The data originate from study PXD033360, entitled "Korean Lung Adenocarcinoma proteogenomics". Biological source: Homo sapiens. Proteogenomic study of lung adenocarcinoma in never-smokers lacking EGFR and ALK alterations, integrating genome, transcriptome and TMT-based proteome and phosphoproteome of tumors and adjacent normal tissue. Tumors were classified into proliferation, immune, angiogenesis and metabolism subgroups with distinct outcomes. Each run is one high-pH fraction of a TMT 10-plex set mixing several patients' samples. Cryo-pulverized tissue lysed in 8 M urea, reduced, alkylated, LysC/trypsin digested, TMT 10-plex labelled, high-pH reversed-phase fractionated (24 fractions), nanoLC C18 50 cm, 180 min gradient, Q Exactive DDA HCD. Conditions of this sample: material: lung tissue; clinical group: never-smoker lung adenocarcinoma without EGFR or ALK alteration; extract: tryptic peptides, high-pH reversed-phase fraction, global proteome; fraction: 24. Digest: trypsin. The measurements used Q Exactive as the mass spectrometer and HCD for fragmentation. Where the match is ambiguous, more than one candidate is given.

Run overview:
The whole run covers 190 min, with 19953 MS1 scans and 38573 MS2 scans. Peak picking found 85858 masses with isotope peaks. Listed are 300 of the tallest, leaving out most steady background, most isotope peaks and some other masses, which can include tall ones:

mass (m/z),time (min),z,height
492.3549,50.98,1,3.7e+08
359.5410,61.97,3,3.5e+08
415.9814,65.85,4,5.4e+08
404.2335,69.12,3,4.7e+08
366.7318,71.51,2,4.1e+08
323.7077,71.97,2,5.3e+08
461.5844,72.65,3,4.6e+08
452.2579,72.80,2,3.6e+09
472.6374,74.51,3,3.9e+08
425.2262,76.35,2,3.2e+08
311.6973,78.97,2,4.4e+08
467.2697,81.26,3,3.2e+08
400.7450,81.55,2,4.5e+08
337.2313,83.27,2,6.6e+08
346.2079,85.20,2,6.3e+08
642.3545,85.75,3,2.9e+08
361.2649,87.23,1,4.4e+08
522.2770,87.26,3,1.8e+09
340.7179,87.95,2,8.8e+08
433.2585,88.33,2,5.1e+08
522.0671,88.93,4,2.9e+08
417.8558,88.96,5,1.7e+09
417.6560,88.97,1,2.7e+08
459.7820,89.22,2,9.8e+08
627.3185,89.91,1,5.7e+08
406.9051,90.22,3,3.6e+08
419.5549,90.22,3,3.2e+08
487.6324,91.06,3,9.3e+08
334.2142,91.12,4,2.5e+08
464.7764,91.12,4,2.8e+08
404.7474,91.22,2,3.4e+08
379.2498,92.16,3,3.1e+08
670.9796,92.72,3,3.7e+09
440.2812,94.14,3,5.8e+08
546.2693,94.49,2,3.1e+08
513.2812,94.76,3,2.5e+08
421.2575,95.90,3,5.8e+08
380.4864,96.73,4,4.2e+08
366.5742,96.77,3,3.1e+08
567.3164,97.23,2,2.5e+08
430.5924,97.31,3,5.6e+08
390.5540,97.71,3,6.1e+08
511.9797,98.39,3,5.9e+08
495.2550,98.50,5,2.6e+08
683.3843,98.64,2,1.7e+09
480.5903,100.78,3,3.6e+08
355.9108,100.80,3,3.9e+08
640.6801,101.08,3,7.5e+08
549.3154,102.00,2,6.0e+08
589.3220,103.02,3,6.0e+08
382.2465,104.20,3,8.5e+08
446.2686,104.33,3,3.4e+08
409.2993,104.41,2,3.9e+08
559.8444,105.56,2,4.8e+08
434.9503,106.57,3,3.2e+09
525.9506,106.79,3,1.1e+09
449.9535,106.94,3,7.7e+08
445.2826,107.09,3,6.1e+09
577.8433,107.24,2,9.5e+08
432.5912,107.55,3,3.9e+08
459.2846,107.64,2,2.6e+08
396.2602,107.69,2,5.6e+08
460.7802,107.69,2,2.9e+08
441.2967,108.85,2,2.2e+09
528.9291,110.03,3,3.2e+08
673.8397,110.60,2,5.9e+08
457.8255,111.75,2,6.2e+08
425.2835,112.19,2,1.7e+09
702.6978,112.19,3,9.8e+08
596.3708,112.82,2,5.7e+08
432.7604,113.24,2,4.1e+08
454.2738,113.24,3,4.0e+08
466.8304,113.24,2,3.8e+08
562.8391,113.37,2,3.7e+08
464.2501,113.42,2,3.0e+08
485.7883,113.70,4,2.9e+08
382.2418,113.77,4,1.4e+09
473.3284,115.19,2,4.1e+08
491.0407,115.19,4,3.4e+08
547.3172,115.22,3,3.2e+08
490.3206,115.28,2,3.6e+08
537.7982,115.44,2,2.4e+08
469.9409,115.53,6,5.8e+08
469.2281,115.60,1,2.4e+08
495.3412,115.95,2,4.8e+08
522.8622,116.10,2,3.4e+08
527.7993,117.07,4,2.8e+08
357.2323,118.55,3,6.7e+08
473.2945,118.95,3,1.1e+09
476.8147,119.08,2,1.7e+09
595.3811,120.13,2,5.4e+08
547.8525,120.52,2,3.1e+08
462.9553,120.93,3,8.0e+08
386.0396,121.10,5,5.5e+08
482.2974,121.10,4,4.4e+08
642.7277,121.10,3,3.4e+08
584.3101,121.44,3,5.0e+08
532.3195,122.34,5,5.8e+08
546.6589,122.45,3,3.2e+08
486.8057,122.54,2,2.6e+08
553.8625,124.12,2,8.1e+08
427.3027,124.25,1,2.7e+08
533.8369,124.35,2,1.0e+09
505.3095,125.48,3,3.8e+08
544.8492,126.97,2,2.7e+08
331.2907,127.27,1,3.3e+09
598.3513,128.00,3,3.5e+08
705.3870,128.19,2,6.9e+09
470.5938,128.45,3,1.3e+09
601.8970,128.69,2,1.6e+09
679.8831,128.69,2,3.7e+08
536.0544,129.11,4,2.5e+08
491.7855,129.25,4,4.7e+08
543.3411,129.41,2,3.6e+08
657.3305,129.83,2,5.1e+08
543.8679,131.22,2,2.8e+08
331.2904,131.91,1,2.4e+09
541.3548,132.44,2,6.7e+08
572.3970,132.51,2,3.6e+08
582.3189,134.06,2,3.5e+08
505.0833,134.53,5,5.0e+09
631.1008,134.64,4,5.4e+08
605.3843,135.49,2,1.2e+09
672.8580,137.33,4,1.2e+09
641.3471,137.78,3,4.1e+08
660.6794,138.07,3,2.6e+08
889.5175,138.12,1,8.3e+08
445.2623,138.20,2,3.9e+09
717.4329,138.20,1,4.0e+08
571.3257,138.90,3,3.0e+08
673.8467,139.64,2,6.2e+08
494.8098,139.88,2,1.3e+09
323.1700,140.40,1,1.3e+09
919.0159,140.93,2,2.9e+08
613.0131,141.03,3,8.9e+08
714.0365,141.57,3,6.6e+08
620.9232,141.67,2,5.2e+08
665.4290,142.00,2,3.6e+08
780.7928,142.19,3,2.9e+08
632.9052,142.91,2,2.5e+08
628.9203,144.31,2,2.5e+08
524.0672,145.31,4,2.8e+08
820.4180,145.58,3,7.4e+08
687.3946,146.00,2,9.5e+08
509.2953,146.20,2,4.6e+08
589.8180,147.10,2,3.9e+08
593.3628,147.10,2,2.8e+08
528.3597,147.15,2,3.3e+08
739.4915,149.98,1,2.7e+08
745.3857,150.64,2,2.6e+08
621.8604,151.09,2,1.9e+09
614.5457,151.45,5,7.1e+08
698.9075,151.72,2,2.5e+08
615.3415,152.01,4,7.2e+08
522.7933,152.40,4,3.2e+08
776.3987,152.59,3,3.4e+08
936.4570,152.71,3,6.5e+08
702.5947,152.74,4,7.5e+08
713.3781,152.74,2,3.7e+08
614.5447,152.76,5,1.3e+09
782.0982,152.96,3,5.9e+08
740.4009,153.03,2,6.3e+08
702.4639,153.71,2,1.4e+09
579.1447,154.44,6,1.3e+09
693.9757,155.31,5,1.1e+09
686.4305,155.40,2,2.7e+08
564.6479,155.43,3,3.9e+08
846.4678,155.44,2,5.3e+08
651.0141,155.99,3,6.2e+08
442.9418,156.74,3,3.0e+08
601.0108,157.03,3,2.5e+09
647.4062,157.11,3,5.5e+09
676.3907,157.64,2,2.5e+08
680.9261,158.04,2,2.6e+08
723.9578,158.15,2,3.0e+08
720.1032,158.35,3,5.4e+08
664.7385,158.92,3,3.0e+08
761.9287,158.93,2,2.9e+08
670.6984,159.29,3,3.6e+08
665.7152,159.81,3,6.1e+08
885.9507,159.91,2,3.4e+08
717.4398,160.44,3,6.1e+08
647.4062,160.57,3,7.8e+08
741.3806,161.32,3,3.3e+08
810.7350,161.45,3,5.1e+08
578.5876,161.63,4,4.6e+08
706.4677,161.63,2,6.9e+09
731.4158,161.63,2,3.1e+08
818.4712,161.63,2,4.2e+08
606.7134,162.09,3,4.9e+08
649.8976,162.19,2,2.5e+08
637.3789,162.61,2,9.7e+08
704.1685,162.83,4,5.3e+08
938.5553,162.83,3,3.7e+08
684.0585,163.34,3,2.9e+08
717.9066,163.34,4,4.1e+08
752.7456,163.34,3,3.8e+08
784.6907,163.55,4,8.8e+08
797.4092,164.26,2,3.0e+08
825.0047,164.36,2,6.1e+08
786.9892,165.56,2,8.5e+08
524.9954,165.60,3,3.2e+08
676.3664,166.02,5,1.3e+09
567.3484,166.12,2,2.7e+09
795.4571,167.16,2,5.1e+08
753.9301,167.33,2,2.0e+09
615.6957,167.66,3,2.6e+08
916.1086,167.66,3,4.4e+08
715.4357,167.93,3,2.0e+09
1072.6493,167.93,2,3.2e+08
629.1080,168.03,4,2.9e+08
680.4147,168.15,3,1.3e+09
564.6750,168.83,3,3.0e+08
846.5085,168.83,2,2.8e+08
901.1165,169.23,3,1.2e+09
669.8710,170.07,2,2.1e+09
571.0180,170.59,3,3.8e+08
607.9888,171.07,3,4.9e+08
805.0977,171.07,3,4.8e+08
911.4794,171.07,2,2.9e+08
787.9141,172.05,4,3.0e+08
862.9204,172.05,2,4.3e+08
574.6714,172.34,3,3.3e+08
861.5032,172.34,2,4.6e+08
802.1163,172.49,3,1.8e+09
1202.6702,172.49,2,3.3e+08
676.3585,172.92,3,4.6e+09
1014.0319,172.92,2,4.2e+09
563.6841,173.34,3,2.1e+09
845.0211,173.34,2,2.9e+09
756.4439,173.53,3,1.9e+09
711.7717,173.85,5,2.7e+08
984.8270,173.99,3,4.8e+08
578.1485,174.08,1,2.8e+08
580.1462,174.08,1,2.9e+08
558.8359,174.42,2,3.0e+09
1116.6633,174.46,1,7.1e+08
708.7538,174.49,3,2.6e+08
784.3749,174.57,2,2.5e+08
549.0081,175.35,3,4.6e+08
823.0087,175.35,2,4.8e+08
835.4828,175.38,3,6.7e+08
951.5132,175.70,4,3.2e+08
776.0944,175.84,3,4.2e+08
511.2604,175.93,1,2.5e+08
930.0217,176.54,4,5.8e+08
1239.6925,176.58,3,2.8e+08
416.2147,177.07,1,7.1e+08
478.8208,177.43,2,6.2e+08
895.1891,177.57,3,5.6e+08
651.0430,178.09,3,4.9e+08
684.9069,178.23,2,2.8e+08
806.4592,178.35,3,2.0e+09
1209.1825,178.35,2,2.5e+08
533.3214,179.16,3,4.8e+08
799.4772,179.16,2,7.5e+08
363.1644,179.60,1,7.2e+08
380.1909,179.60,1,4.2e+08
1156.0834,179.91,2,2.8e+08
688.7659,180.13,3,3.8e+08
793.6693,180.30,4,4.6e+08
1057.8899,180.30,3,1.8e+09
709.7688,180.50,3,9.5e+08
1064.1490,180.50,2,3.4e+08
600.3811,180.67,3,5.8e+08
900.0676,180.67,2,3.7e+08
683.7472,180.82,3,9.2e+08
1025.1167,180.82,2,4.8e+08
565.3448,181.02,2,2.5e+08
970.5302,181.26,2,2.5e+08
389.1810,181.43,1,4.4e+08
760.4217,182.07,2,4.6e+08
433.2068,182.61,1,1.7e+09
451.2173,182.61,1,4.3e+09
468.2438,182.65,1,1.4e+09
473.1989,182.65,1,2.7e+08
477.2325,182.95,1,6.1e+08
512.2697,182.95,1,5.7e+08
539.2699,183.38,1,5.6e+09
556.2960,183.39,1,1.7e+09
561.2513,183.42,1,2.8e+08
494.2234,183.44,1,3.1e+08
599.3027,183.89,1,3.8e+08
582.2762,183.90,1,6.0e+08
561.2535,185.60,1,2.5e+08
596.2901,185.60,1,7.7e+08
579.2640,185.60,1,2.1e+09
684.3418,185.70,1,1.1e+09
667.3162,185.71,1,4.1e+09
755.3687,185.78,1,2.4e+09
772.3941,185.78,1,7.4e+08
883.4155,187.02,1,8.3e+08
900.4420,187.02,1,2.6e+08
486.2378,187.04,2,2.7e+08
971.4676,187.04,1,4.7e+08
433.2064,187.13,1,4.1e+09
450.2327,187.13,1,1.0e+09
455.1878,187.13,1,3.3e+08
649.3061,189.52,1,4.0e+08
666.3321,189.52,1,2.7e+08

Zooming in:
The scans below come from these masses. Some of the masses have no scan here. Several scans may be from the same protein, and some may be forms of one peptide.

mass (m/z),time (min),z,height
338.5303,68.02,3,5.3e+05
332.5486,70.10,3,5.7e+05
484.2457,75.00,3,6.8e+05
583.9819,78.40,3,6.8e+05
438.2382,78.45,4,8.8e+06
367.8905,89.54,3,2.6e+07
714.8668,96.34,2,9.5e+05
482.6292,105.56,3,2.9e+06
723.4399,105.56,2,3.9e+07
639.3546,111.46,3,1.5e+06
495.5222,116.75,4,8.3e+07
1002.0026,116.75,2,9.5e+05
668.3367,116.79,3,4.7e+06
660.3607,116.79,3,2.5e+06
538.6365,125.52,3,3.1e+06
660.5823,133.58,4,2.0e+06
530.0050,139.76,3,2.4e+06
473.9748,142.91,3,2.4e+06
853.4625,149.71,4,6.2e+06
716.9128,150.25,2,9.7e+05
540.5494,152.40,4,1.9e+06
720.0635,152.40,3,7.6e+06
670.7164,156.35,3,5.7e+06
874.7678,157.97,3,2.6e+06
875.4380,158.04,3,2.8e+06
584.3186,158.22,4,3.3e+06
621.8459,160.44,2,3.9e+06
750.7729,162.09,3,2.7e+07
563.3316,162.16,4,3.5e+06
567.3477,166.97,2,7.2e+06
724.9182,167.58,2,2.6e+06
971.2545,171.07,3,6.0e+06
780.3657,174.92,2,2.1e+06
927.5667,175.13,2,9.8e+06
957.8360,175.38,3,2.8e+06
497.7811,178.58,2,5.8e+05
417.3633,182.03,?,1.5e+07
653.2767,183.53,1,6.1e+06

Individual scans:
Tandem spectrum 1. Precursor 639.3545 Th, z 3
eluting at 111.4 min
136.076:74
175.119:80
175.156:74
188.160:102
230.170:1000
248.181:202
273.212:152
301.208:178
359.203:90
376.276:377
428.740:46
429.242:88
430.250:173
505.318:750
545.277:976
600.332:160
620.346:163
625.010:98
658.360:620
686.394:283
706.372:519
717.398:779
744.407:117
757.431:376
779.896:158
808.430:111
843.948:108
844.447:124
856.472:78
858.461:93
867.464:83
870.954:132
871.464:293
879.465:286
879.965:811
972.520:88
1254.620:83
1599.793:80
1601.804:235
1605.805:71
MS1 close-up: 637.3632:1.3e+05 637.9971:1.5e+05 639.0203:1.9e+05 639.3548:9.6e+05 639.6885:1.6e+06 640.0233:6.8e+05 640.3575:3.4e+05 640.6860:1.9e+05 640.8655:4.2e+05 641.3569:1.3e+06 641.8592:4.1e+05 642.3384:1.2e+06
Candidates, best first:
1. [TMT6plex]-AEDIVNTARPDEK[TMT6plex] (near certain, 99%)
Matched peaks:
- 230.170: tag ion
- 273.212: a1
- 301.208: b1
- 359.203: y4++
- 376.276: y1
- 428.740: y5-NH3++
- 430.250: b2
- 505.318: y2
- 545.277: b3
- 600.332: b9++
- 620.346: y3
- 658.360: b4
- 686.394: y10++
- 706.372: b11++
- 717.398: y4
- 757.431: b5
- 808.430: y12++
- 856.472: y5-NH3
- 972.520: b7

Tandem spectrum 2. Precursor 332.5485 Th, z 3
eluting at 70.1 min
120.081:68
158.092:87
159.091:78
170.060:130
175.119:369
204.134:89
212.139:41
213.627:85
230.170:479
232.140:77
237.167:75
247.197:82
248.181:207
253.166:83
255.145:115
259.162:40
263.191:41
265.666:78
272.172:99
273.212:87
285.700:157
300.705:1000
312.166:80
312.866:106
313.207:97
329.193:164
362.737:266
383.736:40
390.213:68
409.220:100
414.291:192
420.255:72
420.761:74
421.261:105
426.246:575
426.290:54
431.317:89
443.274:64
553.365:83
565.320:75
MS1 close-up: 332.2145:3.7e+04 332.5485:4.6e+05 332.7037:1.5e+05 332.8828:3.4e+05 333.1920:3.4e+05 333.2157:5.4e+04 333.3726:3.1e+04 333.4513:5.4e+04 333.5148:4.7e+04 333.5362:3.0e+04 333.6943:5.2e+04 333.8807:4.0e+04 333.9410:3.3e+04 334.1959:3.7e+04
Candidates, best first:
1. [TMT6plex]-AIRPGPR (near certain, 98%)
Matched peaks:
- 158.092: y1-NH3
- 175.119: y1
- 213.627: y4++
- 230.170: tag ion
- 255.145: y2-NH3
- 272.172: y2
- 273.212: a1
- 285.700: b3++
- 312.166: y3-NH3
- 329.193: y3
- 362.737: b5++
- 409.220: y4-NH3
- 414.291: b2
- 426.246: y4
- 553.365: b3-NH3
- 565.320: y5-NH3

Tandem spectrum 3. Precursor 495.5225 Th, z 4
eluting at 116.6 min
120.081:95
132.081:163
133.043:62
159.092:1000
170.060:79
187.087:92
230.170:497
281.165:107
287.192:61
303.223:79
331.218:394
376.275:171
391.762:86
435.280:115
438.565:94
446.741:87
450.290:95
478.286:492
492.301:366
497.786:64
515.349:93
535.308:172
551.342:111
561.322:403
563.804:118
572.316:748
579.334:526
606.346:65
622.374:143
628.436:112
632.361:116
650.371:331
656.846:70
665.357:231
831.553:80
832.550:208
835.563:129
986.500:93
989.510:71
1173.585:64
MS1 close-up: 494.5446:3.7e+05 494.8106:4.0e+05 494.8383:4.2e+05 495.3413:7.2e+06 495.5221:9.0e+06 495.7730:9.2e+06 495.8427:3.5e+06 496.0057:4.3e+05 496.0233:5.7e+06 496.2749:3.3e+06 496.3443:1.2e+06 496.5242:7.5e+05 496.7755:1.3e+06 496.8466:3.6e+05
Candidates, best first:
1. [TMT6plex]-TFTAWC[Carbamidomethyl]NSHLRK[TMT6plex] (near certain, 99%)
Matched peaks:
- 120.081: imm F
- 133.043: imm C(cam)
- 159.092: imm W
- 230.170: tag ion
- 303.223: a1
- 331.218: b1
- 376.275: y1
- 391.762: y4++
- 435.280: y5++
- 450.290: a2
- 478.286: b2
- 492.301: y6++
- 515.349: y2-NH3
- 551.342: a3
- 561.322: b3-H2O
- 563.804: y7-NH3++
- 572.316: y7++
- 579.334: b3
- 622.374: a4
- 628.436: y3-NH3
- 632.361: b4-H2O
- 650.371: b4
- 656.846: y8-NH3++
- 665.357: y8++

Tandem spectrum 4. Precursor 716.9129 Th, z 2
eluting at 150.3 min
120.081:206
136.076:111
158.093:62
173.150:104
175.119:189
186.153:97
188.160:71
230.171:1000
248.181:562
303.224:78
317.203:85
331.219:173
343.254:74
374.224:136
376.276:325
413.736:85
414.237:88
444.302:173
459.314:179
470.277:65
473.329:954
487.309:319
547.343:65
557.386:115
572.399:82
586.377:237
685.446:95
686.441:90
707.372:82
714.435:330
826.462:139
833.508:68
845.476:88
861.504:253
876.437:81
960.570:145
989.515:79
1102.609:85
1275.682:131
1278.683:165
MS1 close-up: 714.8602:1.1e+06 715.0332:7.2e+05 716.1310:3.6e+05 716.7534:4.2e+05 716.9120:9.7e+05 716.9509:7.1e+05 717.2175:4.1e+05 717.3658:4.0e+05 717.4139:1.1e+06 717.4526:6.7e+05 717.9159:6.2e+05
Candidates, best first:
1. [TMT6plex]-TLIQC[Carbamidomethyl]LGSVGR (near certain, 99%)
Matched peaks:
- 158.093: y1-NH3
- 175.119: y1
- 230.171: tag ion
- 303.224: a1
- 331.219: b1
- 444.302: b2
- 557.386: b3
- 685.446: b4
- 845.476: b5
- 876.437: y8
- 989.515: y9
- 1102.609: b8

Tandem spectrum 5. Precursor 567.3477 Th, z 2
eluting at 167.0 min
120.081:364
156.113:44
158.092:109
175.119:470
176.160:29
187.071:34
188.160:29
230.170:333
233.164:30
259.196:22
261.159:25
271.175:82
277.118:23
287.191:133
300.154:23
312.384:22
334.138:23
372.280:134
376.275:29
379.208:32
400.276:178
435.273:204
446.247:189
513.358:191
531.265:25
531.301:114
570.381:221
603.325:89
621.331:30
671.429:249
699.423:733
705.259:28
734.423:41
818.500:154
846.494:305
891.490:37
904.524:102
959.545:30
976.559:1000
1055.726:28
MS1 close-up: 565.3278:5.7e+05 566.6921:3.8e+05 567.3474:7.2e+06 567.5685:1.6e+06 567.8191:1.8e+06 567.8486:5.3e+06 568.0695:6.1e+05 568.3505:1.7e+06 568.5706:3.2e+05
Candidates, best first:
1. [TMT6plex]-GLLGEFLR (near certain, 99%)
Matched peaks:
- 120.081: imm F
- 158.092: y1-NH3
- 175.119: y1
- 187.071: int. GE
- 230.170: tag ion
- 233.164: int. FL-CO
- 259.196: a1
- 261.159: int. FL
- 271.175: y2-NH3
- 277.118: int. EF
- 287.191: b1
- 300.154: int. LGE
- 334.138: int. GEF
- 372.280: a2
- 400.276: b2
- 435.273: y3
- 513.358: b3
- 570.381: b4
- 603.325: y5-H2O
- 621.331: y5
- 671.429: a5
- 699.423: b5
- 734.423: y6
- 818.500: a6
- 846.494: b6

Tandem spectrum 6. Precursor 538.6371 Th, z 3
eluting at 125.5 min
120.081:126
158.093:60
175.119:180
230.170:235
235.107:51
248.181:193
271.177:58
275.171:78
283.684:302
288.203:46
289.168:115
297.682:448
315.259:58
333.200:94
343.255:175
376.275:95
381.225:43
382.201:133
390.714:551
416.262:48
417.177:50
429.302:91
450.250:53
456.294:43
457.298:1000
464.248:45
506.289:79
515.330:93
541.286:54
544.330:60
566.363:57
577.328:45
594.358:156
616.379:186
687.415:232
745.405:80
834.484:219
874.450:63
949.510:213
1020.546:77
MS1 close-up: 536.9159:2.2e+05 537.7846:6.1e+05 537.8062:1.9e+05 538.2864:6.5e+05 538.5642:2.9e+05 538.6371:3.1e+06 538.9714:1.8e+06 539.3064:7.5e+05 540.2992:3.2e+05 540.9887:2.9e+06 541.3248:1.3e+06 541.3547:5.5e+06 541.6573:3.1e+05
Candidates, best first:
1. [TMT6plex]-INHADFATVQLR (near certain, 99%)
Matched peaks:
- 120.081: imm F
- 158.093: y1-NH3
- 175.119: y1
- 230.170: tag ion
- 271.177: y2-NH3
- 288.203: y2
- 289.168: b3-NH3++
- 297.682: b3++
- 315.259: a1
- 333.200: b4++
- 343.255: b1
- 382.201: b5-NH3++
- 390.714: b5++
- 416.262: y3
- 429.302: a2
- 457.298: b2
- 464.248: b6++
- 515.330: y4
- 541.286: b8-H2O++
- 566.363: a3
- 577.328: b3-NH3
- 594.358: b3
- 616.379: y5
- 687.415: y6
- 834.484: y7
- 949.510: y8
- 1020.546: y9

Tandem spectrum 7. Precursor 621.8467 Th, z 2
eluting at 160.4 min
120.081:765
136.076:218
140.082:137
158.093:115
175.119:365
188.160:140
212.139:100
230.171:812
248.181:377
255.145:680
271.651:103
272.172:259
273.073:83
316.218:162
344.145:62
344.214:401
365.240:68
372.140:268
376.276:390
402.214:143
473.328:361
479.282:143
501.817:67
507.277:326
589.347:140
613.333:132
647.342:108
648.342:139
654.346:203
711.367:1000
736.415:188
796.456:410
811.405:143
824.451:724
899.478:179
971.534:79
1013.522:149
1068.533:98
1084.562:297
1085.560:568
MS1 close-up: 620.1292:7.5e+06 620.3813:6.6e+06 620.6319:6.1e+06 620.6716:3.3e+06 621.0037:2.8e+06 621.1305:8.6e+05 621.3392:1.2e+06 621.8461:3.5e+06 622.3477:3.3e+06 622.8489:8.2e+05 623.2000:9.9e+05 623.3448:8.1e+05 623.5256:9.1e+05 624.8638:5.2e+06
Candidates, best first:
1. [TMT6plex]-NYFGLFPR (near certain, 99%)
Matched peaks:
- 120.081: imm F
- 136.076: imm Y
- 158.093: y1-NH3
- 175.119: y1
- 230.171: tag ion
- 255.145: y2-NH3
- 272.172: y2
- 316.218: a1
- 344.214: b1
- 402.214: y3-NH3
- 479.282: a2
- 507.277: b2
- 589.347: y5
- 613.333: p-NH3++
- 654.346: b3
- 711.367: b4
- 736.415: y6
- 796.456: a5
- 824.451: b5
- 899.478: y7

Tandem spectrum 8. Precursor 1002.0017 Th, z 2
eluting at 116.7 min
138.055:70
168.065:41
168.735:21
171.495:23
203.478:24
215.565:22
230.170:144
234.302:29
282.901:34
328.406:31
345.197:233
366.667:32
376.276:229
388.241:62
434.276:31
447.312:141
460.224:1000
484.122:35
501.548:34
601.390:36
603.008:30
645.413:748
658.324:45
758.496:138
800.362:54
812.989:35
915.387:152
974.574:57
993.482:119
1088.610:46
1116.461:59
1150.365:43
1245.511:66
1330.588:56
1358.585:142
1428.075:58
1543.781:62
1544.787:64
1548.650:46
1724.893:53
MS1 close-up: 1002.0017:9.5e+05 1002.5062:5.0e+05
Candidates, best first:
1. [TMT6plex]-DDPENDNSELPTAK[TMT6plex] (near certain, 99%)
Matched peaks:
- 230.170: tag ion
- 345.197: b1
- 376.276: y1
- 447.312: y2
- 460.224: b2
- 645.413: y4
- 758.496: y5
- 800.362: b5
- 915.387: b6
- 974.574: y7
- 993.482: p-NH3++
- 1088.610: y8
- 1116.461: b8
- 1245.511: b9
- 1330.588: a10
- 1358.585: b10
- 1543.781: y12
- 1544.787: y12 iso1

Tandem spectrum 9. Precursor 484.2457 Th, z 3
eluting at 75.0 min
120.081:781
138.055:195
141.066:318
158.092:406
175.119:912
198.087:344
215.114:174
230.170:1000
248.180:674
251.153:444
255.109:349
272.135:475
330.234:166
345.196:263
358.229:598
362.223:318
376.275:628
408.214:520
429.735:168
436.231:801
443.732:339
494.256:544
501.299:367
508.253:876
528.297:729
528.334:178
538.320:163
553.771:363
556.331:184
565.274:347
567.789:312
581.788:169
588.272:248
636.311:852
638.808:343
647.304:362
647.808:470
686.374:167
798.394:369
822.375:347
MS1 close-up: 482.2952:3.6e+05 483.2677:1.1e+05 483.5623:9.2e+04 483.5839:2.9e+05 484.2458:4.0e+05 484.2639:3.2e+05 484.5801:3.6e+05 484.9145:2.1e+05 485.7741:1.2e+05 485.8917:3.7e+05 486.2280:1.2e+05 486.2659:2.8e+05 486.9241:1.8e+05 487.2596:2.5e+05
Candidates, best first:
1. [TMT6plex]-DRQGEAEFNR (near certain, 99%)
Matched peaks:
- 120.081: imm F
- 158.092: y1-NH3
- 175.119: y1
- 230.170: tag ion
- 251.153: b2++
- 272.135: y2-NH3
- 345.196: b1
- 408.214: b5++
- 436.231: y3
- 443.732: b6++
- 501.299: b2
- 508.253: b7++
- 553.771: y9++
- 565.274: y4
- 581.788: b8++
- 636.311: y5
- 638.808: b9++
- 686.374: b4
- 798.394: b5-NH3
- 822.375: y7

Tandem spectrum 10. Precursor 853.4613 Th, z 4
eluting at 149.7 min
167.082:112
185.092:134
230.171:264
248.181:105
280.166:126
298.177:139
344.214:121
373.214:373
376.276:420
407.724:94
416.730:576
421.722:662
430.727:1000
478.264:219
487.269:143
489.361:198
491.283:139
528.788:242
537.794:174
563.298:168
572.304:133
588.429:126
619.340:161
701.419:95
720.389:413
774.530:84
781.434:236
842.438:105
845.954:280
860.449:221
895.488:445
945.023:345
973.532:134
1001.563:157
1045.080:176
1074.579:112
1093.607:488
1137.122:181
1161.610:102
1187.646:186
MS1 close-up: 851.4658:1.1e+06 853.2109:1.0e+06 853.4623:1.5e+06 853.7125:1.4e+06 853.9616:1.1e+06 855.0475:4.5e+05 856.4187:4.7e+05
Candidates, best first:
1. [TMT6plex]-NFQM[Oxidation]ASITSPSLVVEC[Carbamidomethyl]GGERVESVVIK[TMT6plex] (very likely, 90%)
Matched peaks:
- 167.082: int. SP-H2O
- 185.092: int. SP
- 230.171: tag ion
- 280.166: int. PSL-H2O
- 298.177: int. PSL
- 344.214: b1
- 376.276: y1
- 489.361: y2
- 491.283: b2
- 588.429: y3
- 619.340: b3
- 701.419: y11++
- 774.530: y5
- 781.434: y12++
- 845.954: y13++
- 860.449: b6-CH4SO
- 895.488: y14++
- 945.023: y15++
- 973.532: b7-CH4SO
- 1001.563: y16++
- 1045.080: y17++
- 1074.579: b8-CH4SO
- 1093.607: y18++
- 1137.122: y19++
- 1161.610: b9-CH4SO
- 1187.646: y20++

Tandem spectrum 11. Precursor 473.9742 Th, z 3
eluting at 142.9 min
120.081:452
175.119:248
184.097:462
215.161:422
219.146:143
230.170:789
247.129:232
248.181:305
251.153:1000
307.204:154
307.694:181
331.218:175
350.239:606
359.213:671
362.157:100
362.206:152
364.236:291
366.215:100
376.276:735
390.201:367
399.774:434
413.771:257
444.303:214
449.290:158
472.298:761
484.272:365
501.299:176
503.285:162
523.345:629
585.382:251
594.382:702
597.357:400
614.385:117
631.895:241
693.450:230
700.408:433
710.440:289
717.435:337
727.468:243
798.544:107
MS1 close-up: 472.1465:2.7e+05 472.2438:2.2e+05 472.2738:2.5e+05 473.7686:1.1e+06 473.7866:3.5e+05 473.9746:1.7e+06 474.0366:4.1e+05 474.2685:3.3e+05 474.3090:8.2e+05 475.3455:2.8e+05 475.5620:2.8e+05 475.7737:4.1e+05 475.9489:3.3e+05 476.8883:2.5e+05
Candidates, best first:
1. [TMT6plex]-RDILVAFK[TMT6plex] (near certain, 99%)
Matched peaks:
- 120.081: imm F
- 230.170: tag ion
- 251.153: b2++
- 307.694: b3++
- 364.236: b4++
- 376.276: y1
- 413.771: b5++
- 449.290: b6++
- 484.272: b2-NH3
- 501.299: b2
- 523.345: y2
- 594.382: y3
- 597.357: b3-NH3
- 614.385: b3
- 693.450: y4
- 710.440: b4-NH3
- 727.468: b4

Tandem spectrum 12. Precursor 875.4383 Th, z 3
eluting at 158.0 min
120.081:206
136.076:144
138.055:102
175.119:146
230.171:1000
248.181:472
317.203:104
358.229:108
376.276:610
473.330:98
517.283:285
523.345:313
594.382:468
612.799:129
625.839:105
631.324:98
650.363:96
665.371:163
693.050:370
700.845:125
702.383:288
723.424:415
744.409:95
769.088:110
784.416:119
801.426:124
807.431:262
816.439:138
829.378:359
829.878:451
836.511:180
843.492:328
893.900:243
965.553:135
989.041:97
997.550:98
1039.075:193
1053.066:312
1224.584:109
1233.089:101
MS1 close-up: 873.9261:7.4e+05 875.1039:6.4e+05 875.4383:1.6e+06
Candidates, best first:
1. [TMT6plex]-TADRQYMEGFNDELEAFK[TMT6plex] selected as M+2 (near certain, 99%)
Matched peaks:
- 120.081: imm F
- 136.076: imm Y
- 230.171: tag ion
- 376.276: y1
- 517.283: b3
- 523.345: y2
- 594.382: y3
- 612.799: b8++
- 723.424: y4
- 784.416: b5-NH3
- 829.378: b12++
- 829.878: b12++ iso1
- 836.511: y5
- 893.900: b13++
- 965.553: y6
- 1224.584: b8

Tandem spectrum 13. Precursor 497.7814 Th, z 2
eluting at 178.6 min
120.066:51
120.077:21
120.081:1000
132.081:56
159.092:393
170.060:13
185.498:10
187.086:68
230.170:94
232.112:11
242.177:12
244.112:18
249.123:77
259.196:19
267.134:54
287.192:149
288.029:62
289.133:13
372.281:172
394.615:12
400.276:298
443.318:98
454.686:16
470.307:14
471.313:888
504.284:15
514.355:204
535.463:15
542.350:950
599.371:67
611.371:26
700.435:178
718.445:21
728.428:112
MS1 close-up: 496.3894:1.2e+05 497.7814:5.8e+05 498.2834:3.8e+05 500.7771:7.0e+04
Candidates, best first:
1. [TMT6plex]-GIAAWFT (near certain, 99%)
Matched peaks:
- 120.066: y1
- 120.081: imm F
- 159.092: imm W
- 230.170: tag ion
- 249.123: y2-H2O
- 259.196: a1
- 267.134: y2
- 287.192: b1
- 372.281: a2
- 400.276: b2
- 443.318: a3
- 471.313: b3
- 514.355: a4
- 542.350: b4
- 700.435: a5
- 728.428: b5

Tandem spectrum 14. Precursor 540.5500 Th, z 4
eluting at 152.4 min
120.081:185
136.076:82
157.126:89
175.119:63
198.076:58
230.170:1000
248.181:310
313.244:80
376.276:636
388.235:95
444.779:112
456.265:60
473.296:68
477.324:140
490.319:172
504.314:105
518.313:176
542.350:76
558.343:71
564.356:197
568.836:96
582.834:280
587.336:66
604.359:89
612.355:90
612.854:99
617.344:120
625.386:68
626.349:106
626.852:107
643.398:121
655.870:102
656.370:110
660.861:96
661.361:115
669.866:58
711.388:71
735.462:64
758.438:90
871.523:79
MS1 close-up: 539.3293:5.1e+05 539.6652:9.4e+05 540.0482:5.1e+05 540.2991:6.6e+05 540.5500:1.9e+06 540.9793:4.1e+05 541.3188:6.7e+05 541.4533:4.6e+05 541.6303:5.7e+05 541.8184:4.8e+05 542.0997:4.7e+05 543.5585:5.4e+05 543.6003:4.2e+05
Candidates, best first:
1. [TMT6plex]-FIRELFESSTNNNK[TMT6plex] selected as M+2 (near certain, 98%)
Matched peaks:
- 120.081: imm F
- 230.170: tag ion
- 376.276: y1
- 388.235: b4++
- 444.779: b5++
- 473.296: y2-NH3
- 490.319: b2
- 518.313: b6++
- 582.834: b7++
- 587.336: y3-NH3
- 604.359: y3
- 617.344: b8-H2O++
- 626.349: b8++
- 626.852: b8++ iso1
- 660.861: b9-H2O++
- 661.361: b9-H2O++ iso1
- 669.866: b9++
- 711.388: b10-H2O++
- 758.438: b4-NH3
- 871.523: b5-NH3

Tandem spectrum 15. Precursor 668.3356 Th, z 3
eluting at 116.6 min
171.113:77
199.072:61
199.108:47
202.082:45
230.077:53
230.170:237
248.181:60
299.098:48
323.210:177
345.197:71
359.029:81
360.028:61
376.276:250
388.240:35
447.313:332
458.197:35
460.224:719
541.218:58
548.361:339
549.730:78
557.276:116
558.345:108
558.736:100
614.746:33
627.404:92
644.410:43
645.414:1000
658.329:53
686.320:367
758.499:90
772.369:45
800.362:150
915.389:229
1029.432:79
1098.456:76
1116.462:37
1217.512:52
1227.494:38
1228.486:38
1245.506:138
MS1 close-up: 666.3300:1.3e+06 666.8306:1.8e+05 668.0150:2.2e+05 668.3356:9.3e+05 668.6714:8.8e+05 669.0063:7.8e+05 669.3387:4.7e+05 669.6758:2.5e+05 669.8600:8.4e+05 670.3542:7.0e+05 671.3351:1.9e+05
The same neutral mass as scan 8, at another charge and at about the same time. Shared peaks include that scan's b5, b6, b8, b9, y1, y2, y4 and y5.
Candidates, best first:
1. [TMT6plex]-DDPENDNSELPTAK[TMT6plex] (near certain, 99%)
Matched peaks:
- 171.113: int. PT-CO
- 199.108: int. PT
- 202.082: int. NS
- 230.077: int. ND
- 230.170: tag ion
- 323.210: y4++
- 345.197: b1
- 376.276: y1
- 447.313: y2
- 460.224: b2
- 548.361: y3
- 557.276: b3
- 627.404: y4-H2O
- 645.414: y4
- 658.329: a4
- 686.320: b4
- 758.499: y5
- 772.369: a5
- 800.362: b5
- 915.389: b6
- 1029.432: b7
- 1098.456: b8-H2O
- 1116.462: b8
- 1217.512: a9
- 1227.494: b9-H2O
- 1228.486: b9-NH3
- 1245.506: b9

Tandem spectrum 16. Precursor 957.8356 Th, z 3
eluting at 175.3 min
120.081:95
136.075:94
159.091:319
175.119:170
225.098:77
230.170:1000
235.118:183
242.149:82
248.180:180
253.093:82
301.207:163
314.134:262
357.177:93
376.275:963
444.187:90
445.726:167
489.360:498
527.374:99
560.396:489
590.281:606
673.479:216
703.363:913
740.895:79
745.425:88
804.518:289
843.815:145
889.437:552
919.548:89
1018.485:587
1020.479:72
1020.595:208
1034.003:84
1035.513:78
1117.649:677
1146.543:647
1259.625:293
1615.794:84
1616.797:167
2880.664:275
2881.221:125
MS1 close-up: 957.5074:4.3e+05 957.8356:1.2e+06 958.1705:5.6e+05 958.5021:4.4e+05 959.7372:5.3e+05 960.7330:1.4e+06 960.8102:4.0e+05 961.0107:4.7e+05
Candidates, best first:
1. [TMT6plex]-AC[Carbamidomethyl]ELWEQILQDHPTDMLALK[TMT6plex] selected as M+2 (likely, 65%)
2. [TMT6plex]-AC[Carbamidomethyl]ELWEQILQ[Deamidated]DHPTDMLALK[TMT6plex] selected as M+1 (long shot, 30%)
Matched peaks (best match):
- 159.091: imm W
- 225.098: int. DH-CO
- 230.170: tag ion
- 235.118: int. HP
- 242.149: int. QI
- 253.093: int. DH
- 301.207: b1
- 314.134: int. PTD
- 357.177: int. LQD
- 376.275: y1
- 444.187: int. WEQ
- 489.360: y2
- 560.396: y3
- 590.281: b3
- 673.479: y4
- 703.363: b4
- 804.518: y5
- 889.437: b5
- 919.548: y6
- 1018.485: b6
- 1020.595: y7
- 1117.649: y8
- 1146.543: b7
- 1259.625: b8
- 1615.794: b11
- 1616.797: b11 iso1

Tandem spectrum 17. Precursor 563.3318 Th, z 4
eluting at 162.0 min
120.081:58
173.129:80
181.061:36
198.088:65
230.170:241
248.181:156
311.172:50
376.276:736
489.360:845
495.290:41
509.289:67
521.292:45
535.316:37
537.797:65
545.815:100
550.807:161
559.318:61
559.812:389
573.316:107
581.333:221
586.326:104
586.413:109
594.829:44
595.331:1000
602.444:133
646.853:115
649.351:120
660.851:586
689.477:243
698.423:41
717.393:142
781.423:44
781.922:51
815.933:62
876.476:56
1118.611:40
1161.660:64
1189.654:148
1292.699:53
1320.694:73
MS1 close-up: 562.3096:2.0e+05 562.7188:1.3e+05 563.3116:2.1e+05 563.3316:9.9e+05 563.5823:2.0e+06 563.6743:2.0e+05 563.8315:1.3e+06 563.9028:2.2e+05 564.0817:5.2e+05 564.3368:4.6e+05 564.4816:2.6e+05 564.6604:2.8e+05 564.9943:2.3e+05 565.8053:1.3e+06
Candidates, best first:
1. [TMT6plex]-QARPTYATAMLQSLLK[TMT6plex] (near certain, 99%)
Matched peaks:
- 230.170: tag ion
- 376.276: y1
- 489.360: y2
- 509.289: b7++
- 550.807: b8-H2O++
- 559.812: b8++
- 586.326: b9-H2O++
- 595.331: b9++
- 602.444: y3
- 660.851: b10++
- 689.477: y4
- 717.393: b11++
- 781.423: b12++
- 781.922: b12++ iso1
- 815.933: b13-H2O++
- 1118.611: b8
- 1161.660: a9
- 1189.654: b9
- 1292.699: a10
- 1320.694: b10

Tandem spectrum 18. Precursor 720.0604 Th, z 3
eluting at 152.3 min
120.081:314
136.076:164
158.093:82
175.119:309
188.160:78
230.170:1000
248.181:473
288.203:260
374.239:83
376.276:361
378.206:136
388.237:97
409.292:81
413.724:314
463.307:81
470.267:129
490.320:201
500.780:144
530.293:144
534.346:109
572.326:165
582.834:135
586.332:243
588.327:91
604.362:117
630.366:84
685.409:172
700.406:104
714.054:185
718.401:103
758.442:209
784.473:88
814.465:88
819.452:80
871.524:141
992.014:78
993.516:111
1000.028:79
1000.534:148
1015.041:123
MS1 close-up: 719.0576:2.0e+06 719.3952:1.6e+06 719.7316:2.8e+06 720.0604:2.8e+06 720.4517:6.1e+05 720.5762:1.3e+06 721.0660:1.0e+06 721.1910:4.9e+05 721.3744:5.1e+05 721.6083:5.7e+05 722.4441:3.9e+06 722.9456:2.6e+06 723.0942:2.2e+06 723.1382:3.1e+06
Candidates, best first:
1. [TMT6plex]-FIRELFESSTNNNK[TMT6plex] selected as M+1 (near certain, 99%)
Matched peaks:
- 120.081: imm F
- 230.170: tag ion
- 376.276: y1
- 388.237: b4++
- 490.320: b2
- 582.834: b7++
- 604.362: y3
- 714.054: p-NH3+++
- 718.401: y4
- 758.442: b4-NH3
- 819.452: y5
- 871.524: b5-NH3
- 993.516: y7

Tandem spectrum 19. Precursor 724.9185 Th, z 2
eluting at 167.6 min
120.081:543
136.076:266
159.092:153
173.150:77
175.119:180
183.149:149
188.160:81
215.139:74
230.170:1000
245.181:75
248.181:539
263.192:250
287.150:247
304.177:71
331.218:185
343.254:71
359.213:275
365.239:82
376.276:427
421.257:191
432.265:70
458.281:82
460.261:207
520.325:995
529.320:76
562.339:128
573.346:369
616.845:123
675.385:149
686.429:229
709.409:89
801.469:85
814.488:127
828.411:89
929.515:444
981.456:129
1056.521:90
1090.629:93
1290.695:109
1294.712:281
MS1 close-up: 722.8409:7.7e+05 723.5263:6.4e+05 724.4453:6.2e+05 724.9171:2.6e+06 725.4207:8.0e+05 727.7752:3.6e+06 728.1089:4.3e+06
Candidates, best first:
1. [TMT6plex]-EYIQILERR (likely, 75%)
Matched peaks:
- 136.076: imm Y
- 175.119: y1
- 230.170: tag ion
- 331.218: y2
- 359.213: b1
- 460.261: y3
- 573.346: y4
- 686.429: y5
- 814.488: y6
- 1090.629: y8

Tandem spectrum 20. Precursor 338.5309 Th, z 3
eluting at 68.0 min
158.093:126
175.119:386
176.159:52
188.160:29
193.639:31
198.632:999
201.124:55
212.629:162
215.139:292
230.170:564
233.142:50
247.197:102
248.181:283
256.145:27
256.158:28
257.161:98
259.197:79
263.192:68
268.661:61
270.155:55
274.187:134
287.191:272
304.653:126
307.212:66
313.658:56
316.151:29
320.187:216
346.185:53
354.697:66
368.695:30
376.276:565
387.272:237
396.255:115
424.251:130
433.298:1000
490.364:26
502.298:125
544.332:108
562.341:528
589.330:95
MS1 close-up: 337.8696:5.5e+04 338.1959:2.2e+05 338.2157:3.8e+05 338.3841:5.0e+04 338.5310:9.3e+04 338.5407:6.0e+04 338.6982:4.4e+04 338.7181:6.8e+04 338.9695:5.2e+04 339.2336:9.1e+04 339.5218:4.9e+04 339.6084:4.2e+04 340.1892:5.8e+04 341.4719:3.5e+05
Candidates, best first:
1. [TMT6plex]-GHSDLVR selected as M+1 (near certain, 99%)
Matched peaks:
- 158.093: y1-NH3
- 175.119: y1
- 212.629: b2++
- 230.170: tag ion
- 256.145: b3++
- 257.161: y2-NH3
- 259.197: a1
- 274.187: y2
- 287.191: b1
- 304.653: b4-H2O++
- 313.658: b4++
- 316.151: int. SDL
- 354.697: y6-H2O++
- 387.272: y3
- 396.255: a2
- 424.251: b2
- 502.298: y4
- 589.330: y5

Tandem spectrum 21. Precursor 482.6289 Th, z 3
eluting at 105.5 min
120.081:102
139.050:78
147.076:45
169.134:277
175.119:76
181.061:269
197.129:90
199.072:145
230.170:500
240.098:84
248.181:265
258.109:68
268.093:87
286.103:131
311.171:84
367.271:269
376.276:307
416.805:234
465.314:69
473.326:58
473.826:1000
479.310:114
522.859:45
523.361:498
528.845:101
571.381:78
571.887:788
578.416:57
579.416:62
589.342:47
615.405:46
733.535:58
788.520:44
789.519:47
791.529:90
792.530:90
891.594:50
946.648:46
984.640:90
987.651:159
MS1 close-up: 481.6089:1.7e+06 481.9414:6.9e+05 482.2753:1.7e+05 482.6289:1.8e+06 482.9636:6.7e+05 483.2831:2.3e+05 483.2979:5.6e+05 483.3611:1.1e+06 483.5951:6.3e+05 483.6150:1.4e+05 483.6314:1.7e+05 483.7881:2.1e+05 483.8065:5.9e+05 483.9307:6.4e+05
Candidates, best first:
1. [Acetyl]-SSSPVNVK[TMT6plex]K[TMT6plex] (near certain, 99%)
Matched peaks:
- 169.134: int. PV-CO
- 197.129: int. PV
- 199.072: b2-H2O
- 230.170: tag ion
- 286.103: b3-H2O
- 311.171: int. PVN
- 367.271: y2++
- 376.276: y1
- 416.805: y3++
- 465.314: y4-NH3++
- 473.826: y4++
- 523.361: y5++
- 571.887: y6++
- 615.405: y7++
- 733.535: y2
- 946.648: y4

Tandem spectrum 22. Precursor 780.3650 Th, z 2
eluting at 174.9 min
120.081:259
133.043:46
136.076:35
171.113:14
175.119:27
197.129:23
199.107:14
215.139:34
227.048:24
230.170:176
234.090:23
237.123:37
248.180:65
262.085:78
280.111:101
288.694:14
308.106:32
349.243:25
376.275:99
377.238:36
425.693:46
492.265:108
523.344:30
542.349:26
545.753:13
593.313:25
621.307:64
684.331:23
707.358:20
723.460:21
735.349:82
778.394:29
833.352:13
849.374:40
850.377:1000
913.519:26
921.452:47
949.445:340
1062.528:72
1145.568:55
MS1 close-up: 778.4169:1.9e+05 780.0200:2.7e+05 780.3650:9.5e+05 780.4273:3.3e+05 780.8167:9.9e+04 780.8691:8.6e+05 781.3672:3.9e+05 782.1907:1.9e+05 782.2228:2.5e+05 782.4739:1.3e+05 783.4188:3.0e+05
Candidates, best first:
1. [TMT6plex]-FDENDVITC[Carbamidomethyl]FA (near certain, 99%)
Matched peaks:
- 120.081: imm F
- 133.043: imm C(cam)
- 197.129: int. IT-H2O
- 215.139: int. IT
- 230.170: tag ion
- 234.090: int. TC[Carbamidomethyl]-CO
- 237.123: y2
- 262.085: int. TC[Carbamidomethyl]
- 280.111: int. C[Carbamidomethyl]F-CO
- 308.106: int. C[Carbamidomethyl]F
- 349.243: a1
- 377.238: b1
- 492.265: b2
- 593.313: a3
- 621.307: b3
- 707.358: a4
- 735.349: b4
- 833.352: b5-NH3
- 850.377: b5
- 921.452: a6
- 949.445: b6
- 1062.528: b7
- 1145.568: b8-H2O

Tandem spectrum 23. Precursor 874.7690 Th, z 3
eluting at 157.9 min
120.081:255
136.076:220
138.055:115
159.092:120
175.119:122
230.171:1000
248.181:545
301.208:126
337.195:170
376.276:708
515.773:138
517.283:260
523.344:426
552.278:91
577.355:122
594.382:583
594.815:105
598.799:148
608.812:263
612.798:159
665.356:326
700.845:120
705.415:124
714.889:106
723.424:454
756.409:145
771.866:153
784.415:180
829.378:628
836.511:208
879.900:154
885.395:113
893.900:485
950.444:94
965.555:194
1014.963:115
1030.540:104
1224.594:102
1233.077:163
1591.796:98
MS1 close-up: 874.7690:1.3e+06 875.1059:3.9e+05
Candidates, best first:
1. [TMT6plex]-TADRQYMEGFNDELEAFK[TMT6plex] (near certain, 98%)
Matched peaks:
- 120.081: imm F
- 136.076: imm Y
- 230.171: tag ion
- 337.195: b4++
- 376.276: y1
- 517.283: b3
- 523.344: y2
- 577.355: y3-NH3
- 594.382: y3
- 612.798: b8++
- 705.415: y4-H2O
- 723.424: y4
- 771.866: b11++
- 784.415: b5-NH3
- 829.378: b12++
- 836.511: y5
- 885.395: b13-NH3++
- 893.900: b13++
- 950.444: b14++
- 965.555: y6
- 1014.963: b15++
- 1224.594: b8

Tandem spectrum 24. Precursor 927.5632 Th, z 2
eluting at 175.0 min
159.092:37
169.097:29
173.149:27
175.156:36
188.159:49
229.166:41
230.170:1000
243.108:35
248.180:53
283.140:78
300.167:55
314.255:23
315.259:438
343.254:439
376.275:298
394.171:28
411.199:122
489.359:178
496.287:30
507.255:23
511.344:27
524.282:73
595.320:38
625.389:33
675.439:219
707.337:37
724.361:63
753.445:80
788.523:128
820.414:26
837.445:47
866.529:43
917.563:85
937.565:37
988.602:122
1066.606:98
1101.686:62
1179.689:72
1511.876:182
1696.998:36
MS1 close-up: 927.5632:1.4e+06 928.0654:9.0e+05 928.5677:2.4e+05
Candidates, best first:
1. [TMT6plex]-IPANQLAELWLK[TMT6plex] (near certain, 99%)
Matched peaks:
- 159.092: imm W
- 169.097: int. PA
- 230.170: tag ion
- 243.108: int. NQ
- 283.140: int. PAN
- 315.259: a1
- 343.254: b1
- 376.275: y1
- 411.199: int. PANQ
- 489.359: y2
- 511.344: b3
- 524.282: int. PANQL
- 595.320: int. PANQLA
- 625.389: b4
- 675.439: y3
- 753.445: b5
- 788.523: y4
- 866.529: b6
- 917.563: y5
- 937.565: b7
- 988.602: y6
- 1066.606: b8
- 1101.686: y7
- 1179.689: b9
- 1511.876: y11

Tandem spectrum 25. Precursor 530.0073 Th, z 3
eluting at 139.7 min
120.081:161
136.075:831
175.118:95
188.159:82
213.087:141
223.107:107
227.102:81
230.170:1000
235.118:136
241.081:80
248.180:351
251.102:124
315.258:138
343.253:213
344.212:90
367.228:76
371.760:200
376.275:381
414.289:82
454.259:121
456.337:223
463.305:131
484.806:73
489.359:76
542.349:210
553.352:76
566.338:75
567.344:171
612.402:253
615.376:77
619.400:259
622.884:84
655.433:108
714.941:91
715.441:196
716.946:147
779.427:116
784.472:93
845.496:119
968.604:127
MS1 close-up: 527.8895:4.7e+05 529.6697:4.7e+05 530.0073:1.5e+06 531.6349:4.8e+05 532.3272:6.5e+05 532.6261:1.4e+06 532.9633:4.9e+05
Candidates, best first:
1. [TMT6plex]-ILYPEIPRK[TMT6plex] selected as M+1 (near certain, 99%)
Matched peaks:
- 136.075: imm Y
- 227.102: int. PE
- 230.170: tag ion
- 315.258: a1
- 343.253: b1
- 371.760: y4++
- 376.275: y1
- 456.337: b2
- 484.806: y6++
- 566.338: y7++
- 612.402: y3-NH3
- 619.400: b3
- 622.884: y8++
- 845.496: b5
- 968.604: y6

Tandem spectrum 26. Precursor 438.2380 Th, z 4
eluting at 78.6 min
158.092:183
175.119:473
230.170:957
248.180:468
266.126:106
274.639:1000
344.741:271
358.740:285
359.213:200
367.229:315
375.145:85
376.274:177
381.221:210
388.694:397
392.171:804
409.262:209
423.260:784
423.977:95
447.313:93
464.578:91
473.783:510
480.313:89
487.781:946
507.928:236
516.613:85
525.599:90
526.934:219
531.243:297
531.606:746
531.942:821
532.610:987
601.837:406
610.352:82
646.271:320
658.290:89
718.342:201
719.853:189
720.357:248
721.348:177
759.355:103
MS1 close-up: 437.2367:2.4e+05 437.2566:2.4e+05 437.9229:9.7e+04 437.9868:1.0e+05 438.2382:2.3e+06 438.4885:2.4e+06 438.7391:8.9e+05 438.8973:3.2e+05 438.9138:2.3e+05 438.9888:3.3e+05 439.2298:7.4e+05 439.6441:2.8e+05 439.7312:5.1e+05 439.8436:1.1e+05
Candidates, best first:
1. [TMT6plex]-EK[TMT6plex]EELDRGC[Carbamidomethyl]R (near certain, 99%)
Matched peaks:
- 158.092: y1-NH3
- 175.119: y1
- 230.170: tag ion
- 266.126: y4-NH3++
- 274.639: y4++
- 358.740: b2++
- 359.213: b1
- 375.145: y3-NH3
- 388.694: y6++
- 392.171: y3
- 423.260: b3++
- 464.578: y9+++
- 487.781: b4++
- 531.243: y4-NH3
- 601.837: b6++
- 646.271: y5-NH3
- 759.355: y6-NH3

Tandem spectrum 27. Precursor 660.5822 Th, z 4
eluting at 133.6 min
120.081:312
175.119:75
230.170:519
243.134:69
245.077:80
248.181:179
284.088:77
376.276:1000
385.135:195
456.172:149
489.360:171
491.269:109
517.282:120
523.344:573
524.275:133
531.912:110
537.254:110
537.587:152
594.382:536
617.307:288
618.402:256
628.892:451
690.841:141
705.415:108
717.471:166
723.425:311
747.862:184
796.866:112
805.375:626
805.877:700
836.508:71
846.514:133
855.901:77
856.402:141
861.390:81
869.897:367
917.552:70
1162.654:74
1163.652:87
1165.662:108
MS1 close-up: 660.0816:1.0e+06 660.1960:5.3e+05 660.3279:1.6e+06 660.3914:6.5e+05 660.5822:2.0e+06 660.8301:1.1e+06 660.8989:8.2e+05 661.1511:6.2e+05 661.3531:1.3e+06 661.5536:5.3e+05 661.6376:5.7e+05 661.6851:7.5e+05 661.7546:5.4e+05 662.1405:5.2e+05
Candidates, best first:
1. [TMT6plex]-TADRQYM[Oxidation]EGFNDELEAFK[TMT6plex] selected as M+1 (very likely, 85%)
Matched peaks:
- 120.081: imm F
- 230.170: tag ion
- 376.276: y1
- 517.282: b3
- 523.344: y2
- 594.382: y3
- 705.415: y4-H2O
- 723.425: y4
- 836.508: y5

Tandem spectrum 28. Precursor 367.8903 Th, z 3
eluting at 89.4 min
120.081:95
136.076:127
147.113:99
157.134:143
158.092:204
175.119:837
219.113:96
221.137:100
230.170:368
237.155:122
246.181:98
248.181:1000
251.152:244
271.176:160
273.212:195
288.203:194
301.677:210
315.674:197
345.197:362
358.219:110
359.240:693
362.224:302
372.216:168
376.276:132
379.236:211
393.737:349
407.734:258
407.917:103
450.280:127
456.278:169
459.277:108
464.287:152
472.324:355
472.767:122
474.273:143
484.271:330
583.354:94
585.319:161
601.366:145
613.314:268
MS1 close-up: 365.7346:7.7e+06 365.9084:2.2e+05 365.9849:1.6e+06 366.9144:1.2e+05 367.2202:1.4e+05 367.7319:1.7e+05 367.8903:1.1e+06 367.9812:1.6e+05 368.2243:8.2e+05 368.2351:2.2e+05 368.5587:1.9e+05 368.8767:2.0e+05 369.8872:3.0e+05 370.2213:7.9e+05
Candidates, best first:
1. [TMT6plex]-DRELALR (near certain, 99%)
Matched peaks:
- 158.092: y1-NH3
- 175.119: y1
- 230.170: tag ion
- 251.152: b2++
- 271.176: y2-NH3
- 288.203: y2
- 315.674: b3++
- 345.197: b1
- 359.240: y3
- 372.216: b4++
- 379.236: y6++
- 407.734: b5++
- 472.324: y4
- 484.271: b2-NH3
- 583.354: y5-H2O
- 601.366: y5
- 613.314: b3-NH3

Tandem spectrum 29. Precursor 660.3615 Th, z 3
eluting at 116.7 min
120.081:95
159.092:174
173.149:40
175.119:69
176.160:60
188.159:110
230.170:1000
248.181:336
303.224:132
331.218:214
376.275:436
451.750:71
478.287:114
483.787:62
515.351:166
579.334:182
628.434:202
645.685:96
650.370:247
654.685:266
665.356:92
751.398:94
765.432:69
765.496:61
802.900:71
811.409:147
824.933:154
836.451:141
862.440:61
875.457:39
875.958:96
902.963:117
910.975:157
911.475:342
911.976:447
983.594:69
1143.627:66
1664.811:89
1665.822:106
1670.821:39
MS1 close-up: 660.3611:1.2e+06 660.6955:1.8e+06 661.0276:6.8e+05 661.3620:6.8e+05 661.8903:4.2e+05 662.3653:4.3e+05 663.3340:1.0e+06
The same neutral mass as scan 3, in a different charge state and at about the same time. Recurring here: scan 3's b1, b2, b3, b4, y1 and y8++.
Candidates, best first:
1. [TMT6plex]-TFTAWC[Carbamidomethyl]NSHLRK[TMT6plex] (near certain, 99%)
Matched peaks:
- 120.081: imm F
- 159.092: imm W
- 230.170: tag ion
- 303.224: a1
- 331.218: b1
- 376.275: y1
- 478.287: b2
- 483.787: y6-NH3++
- 515.351: y2-NH3
- 579.334: b3
- 628.434: y3-NH3
- 650.370: b4
- 654.685: p-NH3+++
- 665.356: y8++
- 751.398: y10++
- 765.496: y4-NH3
- 824.933: y11++
- 836.451: b5
- 983.594: y6
- 1143.627: y7

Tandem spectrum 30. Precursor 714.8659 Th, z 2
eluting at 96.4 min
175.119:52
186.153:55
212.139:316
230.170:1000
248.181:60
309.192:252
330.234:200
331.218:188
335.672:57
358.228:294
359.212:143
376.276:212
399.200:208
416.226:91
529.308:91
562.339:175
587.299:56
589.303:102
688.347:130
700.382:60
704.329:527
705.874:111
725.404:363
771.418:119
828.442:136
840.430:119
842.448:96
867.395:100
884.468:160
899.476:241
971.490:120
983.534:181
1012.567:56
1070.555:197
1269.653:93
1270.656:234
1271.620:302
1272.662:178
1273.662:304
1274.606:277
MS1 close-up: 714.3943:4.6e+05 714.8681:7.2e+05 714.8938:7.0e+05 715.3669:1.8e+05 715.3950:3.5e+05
Candidates, best first:
1. [TMT6plex]-ETEDYGEK[TMT6plex] (near certain, 99%)
Matched peaks:
- 230.170: tag ion
- 331.218: a1
- 359.212: b1
- 376.276: y1
- 562.339: y3
- 589.303: b3
- 704.329: b4
- 725.404: y4
- 840.430: y5
- 867.395: b5

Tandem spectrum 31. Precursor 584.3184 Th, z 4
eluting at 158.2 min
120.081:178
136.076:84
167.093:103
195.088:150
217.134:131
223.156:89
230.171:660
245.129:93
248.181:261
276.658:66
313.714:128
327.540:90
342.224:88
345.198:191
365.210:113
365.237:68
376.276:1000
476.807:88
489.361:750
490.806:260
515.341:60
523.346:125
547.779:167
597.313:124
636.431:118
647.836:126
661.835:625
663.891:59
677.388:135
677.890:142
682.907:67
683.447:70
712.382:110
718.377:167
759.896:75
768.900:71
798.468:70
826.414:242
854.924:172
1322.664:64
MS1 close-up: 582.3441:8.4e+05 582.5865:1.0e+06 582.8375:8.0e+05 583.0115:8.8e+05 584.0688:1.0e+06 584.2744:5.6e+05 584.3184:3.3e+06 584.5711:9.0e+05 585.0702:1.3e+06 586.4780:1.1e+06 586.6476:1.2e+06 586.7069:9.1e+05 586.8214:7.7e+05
Candidates, best first:
1. [TMT6plex]-DLRDFMSVELTDGHIK[TMT6plex] (near certain, 99%)
Matched peaks:
- 120.081: imm F
- 167.093: int. GH-CO
- 195.088: int. GH
- 230.171: tag ion
- 313.714: y3++
- 342.224: y4++
- 345.198: b1
- 365.210: b4++
- 376.276: y1
- 489.361: y2
- 547.779: b7++
- 597.313: b8++
- 661.835: b9++
- 683.447: y4
- 712.382: b4-NH3
- 718.377: b10++
- 759.896: b11-H2O++
- 768.900: b11++
- 798.468: y5
- 826.414: b12++
- 854.924: b13++
- 1322.664: b9

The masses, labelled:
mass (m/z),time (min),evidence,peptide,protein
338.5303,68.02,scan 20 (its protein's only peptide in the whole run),[TMT6plex]-GHSDLVR selected as M+1,BOP1 (rests on one peptide)
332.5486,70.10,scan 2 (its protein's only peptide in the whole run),[TMT6plex]-AIRPGPR,DLGAP5 (rests on one peptide)
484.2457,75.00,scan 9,[TMT6plex]-DRQGEAEFNR,ACTN4
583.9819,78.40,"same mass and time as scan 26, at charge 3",[TMT6plex]-EK[TMT6plex]EELDRGC[Carbamidomethyl]R,CDC37
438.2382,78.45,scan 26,[TMT6plex]-EK[TMT6plex]EELDRGC[Carbamidomethyl]R,CDC37
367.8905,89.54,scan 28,[TMT6plex]-DRELALR,MYO6
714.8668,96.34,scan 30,[TMT6plex]-ETEDYGEK[TMT6plex],HNRNPU
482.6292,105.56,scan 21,[Acetyl]-SSSPVNVK[TMT6plex]K[TMT6plex],HNRNPU
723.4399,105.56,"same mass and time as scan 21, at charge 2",[Acetyl]-SSSPVNVK[TMT6plex]K[TMT6plex],HNRNPU
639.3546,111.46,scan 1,[TMT6plex]-AEDIVNTARPDEK[TMT6plex],ACTN4
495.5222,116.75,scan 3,[TMT6plex]-TFTAWC[Carbamidomethyl]NSHLRK[TMT6plex],ACTN4 (or a close relative)
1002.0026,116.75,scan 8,[TMT6plex]-DDPENDNSELPTAK[TMT6plex],USP7
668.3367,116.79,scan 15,[TMT6plex]-DDPENDNSELPTAK[TMT6plex],USP7
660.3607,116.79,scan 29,[TMT6plex]-TFTAWC[Carbamidomethyl]NSHLRK[TMT6plex],ACTN4 (or a close relative)
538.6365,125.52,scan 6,[TMT6plex]-INHADFATVQLR,LAMA2
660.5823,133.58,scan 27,[TMT6plex]-TADRQYM[Oxidation]EGFNDELEAFK[TMT6plex] selected as M+1,CDC37
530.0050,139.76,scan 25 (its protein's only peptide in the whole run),[TMT6plex]-ILYPEIPRK[TMT6plex] selected as M+1,PNKP (rests on one peptide)
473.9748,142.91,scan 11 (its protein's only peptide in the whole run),[TMT6plex]-RDILVAFK[TMT6plex],PSAPL1 (rests on one peptide)
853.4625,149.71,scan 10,[TMT6plex]-NFQM[Oxidation]ASITSPSLVVEC[Carbamidomethyl]GGERVESVVIK[TMT6plex],MYOF
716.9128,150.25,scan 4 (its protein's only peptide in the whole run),[TMT6plex]-TLIQC[Carbamidomethyl]LGSVGR,CAND2 (rests on one peptide)
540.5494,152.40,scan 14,[TMT6plex]-FIRELFESSTNNNK[TMT6plex] selected as M+2,MYO6
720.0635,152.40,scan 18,[TMT6plex]-FIRELFESSTNNNK[TMT6plex] selected as M+1,MYO6
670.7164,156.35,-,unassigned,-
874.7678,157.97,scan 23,[TMT6plex]-TADRQYMEGFNDELEAFK[TMT6plex],CDC37
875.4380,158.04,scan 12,[TMT6plex]-TADRQYMEGFNDELEAFK[TMT6plex] selected as M+2,CDC37
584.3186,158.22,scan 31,[TMT6plex]-DLRDFMSVELTDGHIK[TMT6plex],LAMA2
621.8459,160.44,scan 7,[TMT6plex]-NYFGLFPR,PPP1R13L
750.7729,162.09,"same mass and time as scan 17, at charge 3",[TMT6plex]-QARPTYATAMLQSLLK[TMT6plex],MYO6
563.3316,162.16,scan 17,[TMT6plex]-QARPTYATAMLQSLLK[TMT6plex],MYO6
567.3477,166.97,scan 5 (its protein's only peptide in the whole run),[TMT6plex]-GLLGEFLR,PGC (rests on one peptide)
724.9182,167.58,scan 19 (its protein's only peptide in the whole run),[TMT6plex]-EYIQILERR (uncertain),"NUP98, if the peptide is right (rests on one peptide)"
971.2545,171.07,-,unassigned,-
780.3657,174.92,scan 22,[TMT6plex]-FDENDVITC[Carbamidomethyl]FA,HNRNPU
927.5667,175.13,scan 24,[TMT6plex]-IPANQLAELWLK[TMT6plex],MYOF
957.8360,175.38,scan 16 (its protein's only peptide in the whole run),[TMT6plex]-AC[Carbamidomethyl]ELWEQILQDHPTDMLALK[TMT6plex] selected as M+2 (uncertain),TTC38 (rests on one peptide)
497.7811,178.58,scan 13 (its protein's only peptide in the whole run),[TMT6plex]-GIAAWFT,FUT6 (rests on one peptide)
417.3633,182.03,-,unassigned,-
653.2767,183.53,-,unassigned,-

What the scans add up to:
- Scans 1, 3, 9 and 29: 3 peptides of Alpha-actinin-4 (ACTN4, O43707). These scans cover residues 55-66, 243-255 and 804-813 of its 911 residues. 1 of the peptides could also come from a close relative.
- Scans 6 and 31: 2 peptides of Laminin subunit alpha-2 (LAMA2, P24043). These scans cover residues 2384-2399 and 2808-2819 of its 3122 residues.
- Scans 10 and 24: 2 peptides of Myoferlin (MYOF, Q9NZM1). These scans cover residues 682-693 and 1318-1344 of its 2061 residues.
- Scans 12, 23, 26 and 27: 2 peptides of Hsp90 co-chaperone Cdc37 (CDC37, Q16543). These scans cover residues 46-55 and 243-260 of its 378 residues.
- Scans 14, 17, 18 and 28: 3 peptides of Unconventional myosin-VI (MYO6, Q9UM54). These scans cover residues 616-629, 1009-1015 and 1279-1294 of its 1294 residues.
- Scans 21, 22 and 30: 3 peptides of Heterogeneous nuclear ribonucleoprotein U (HNRNPU, Q00839). These scans cover residues 2-10 and 392-410 of its 825 residues.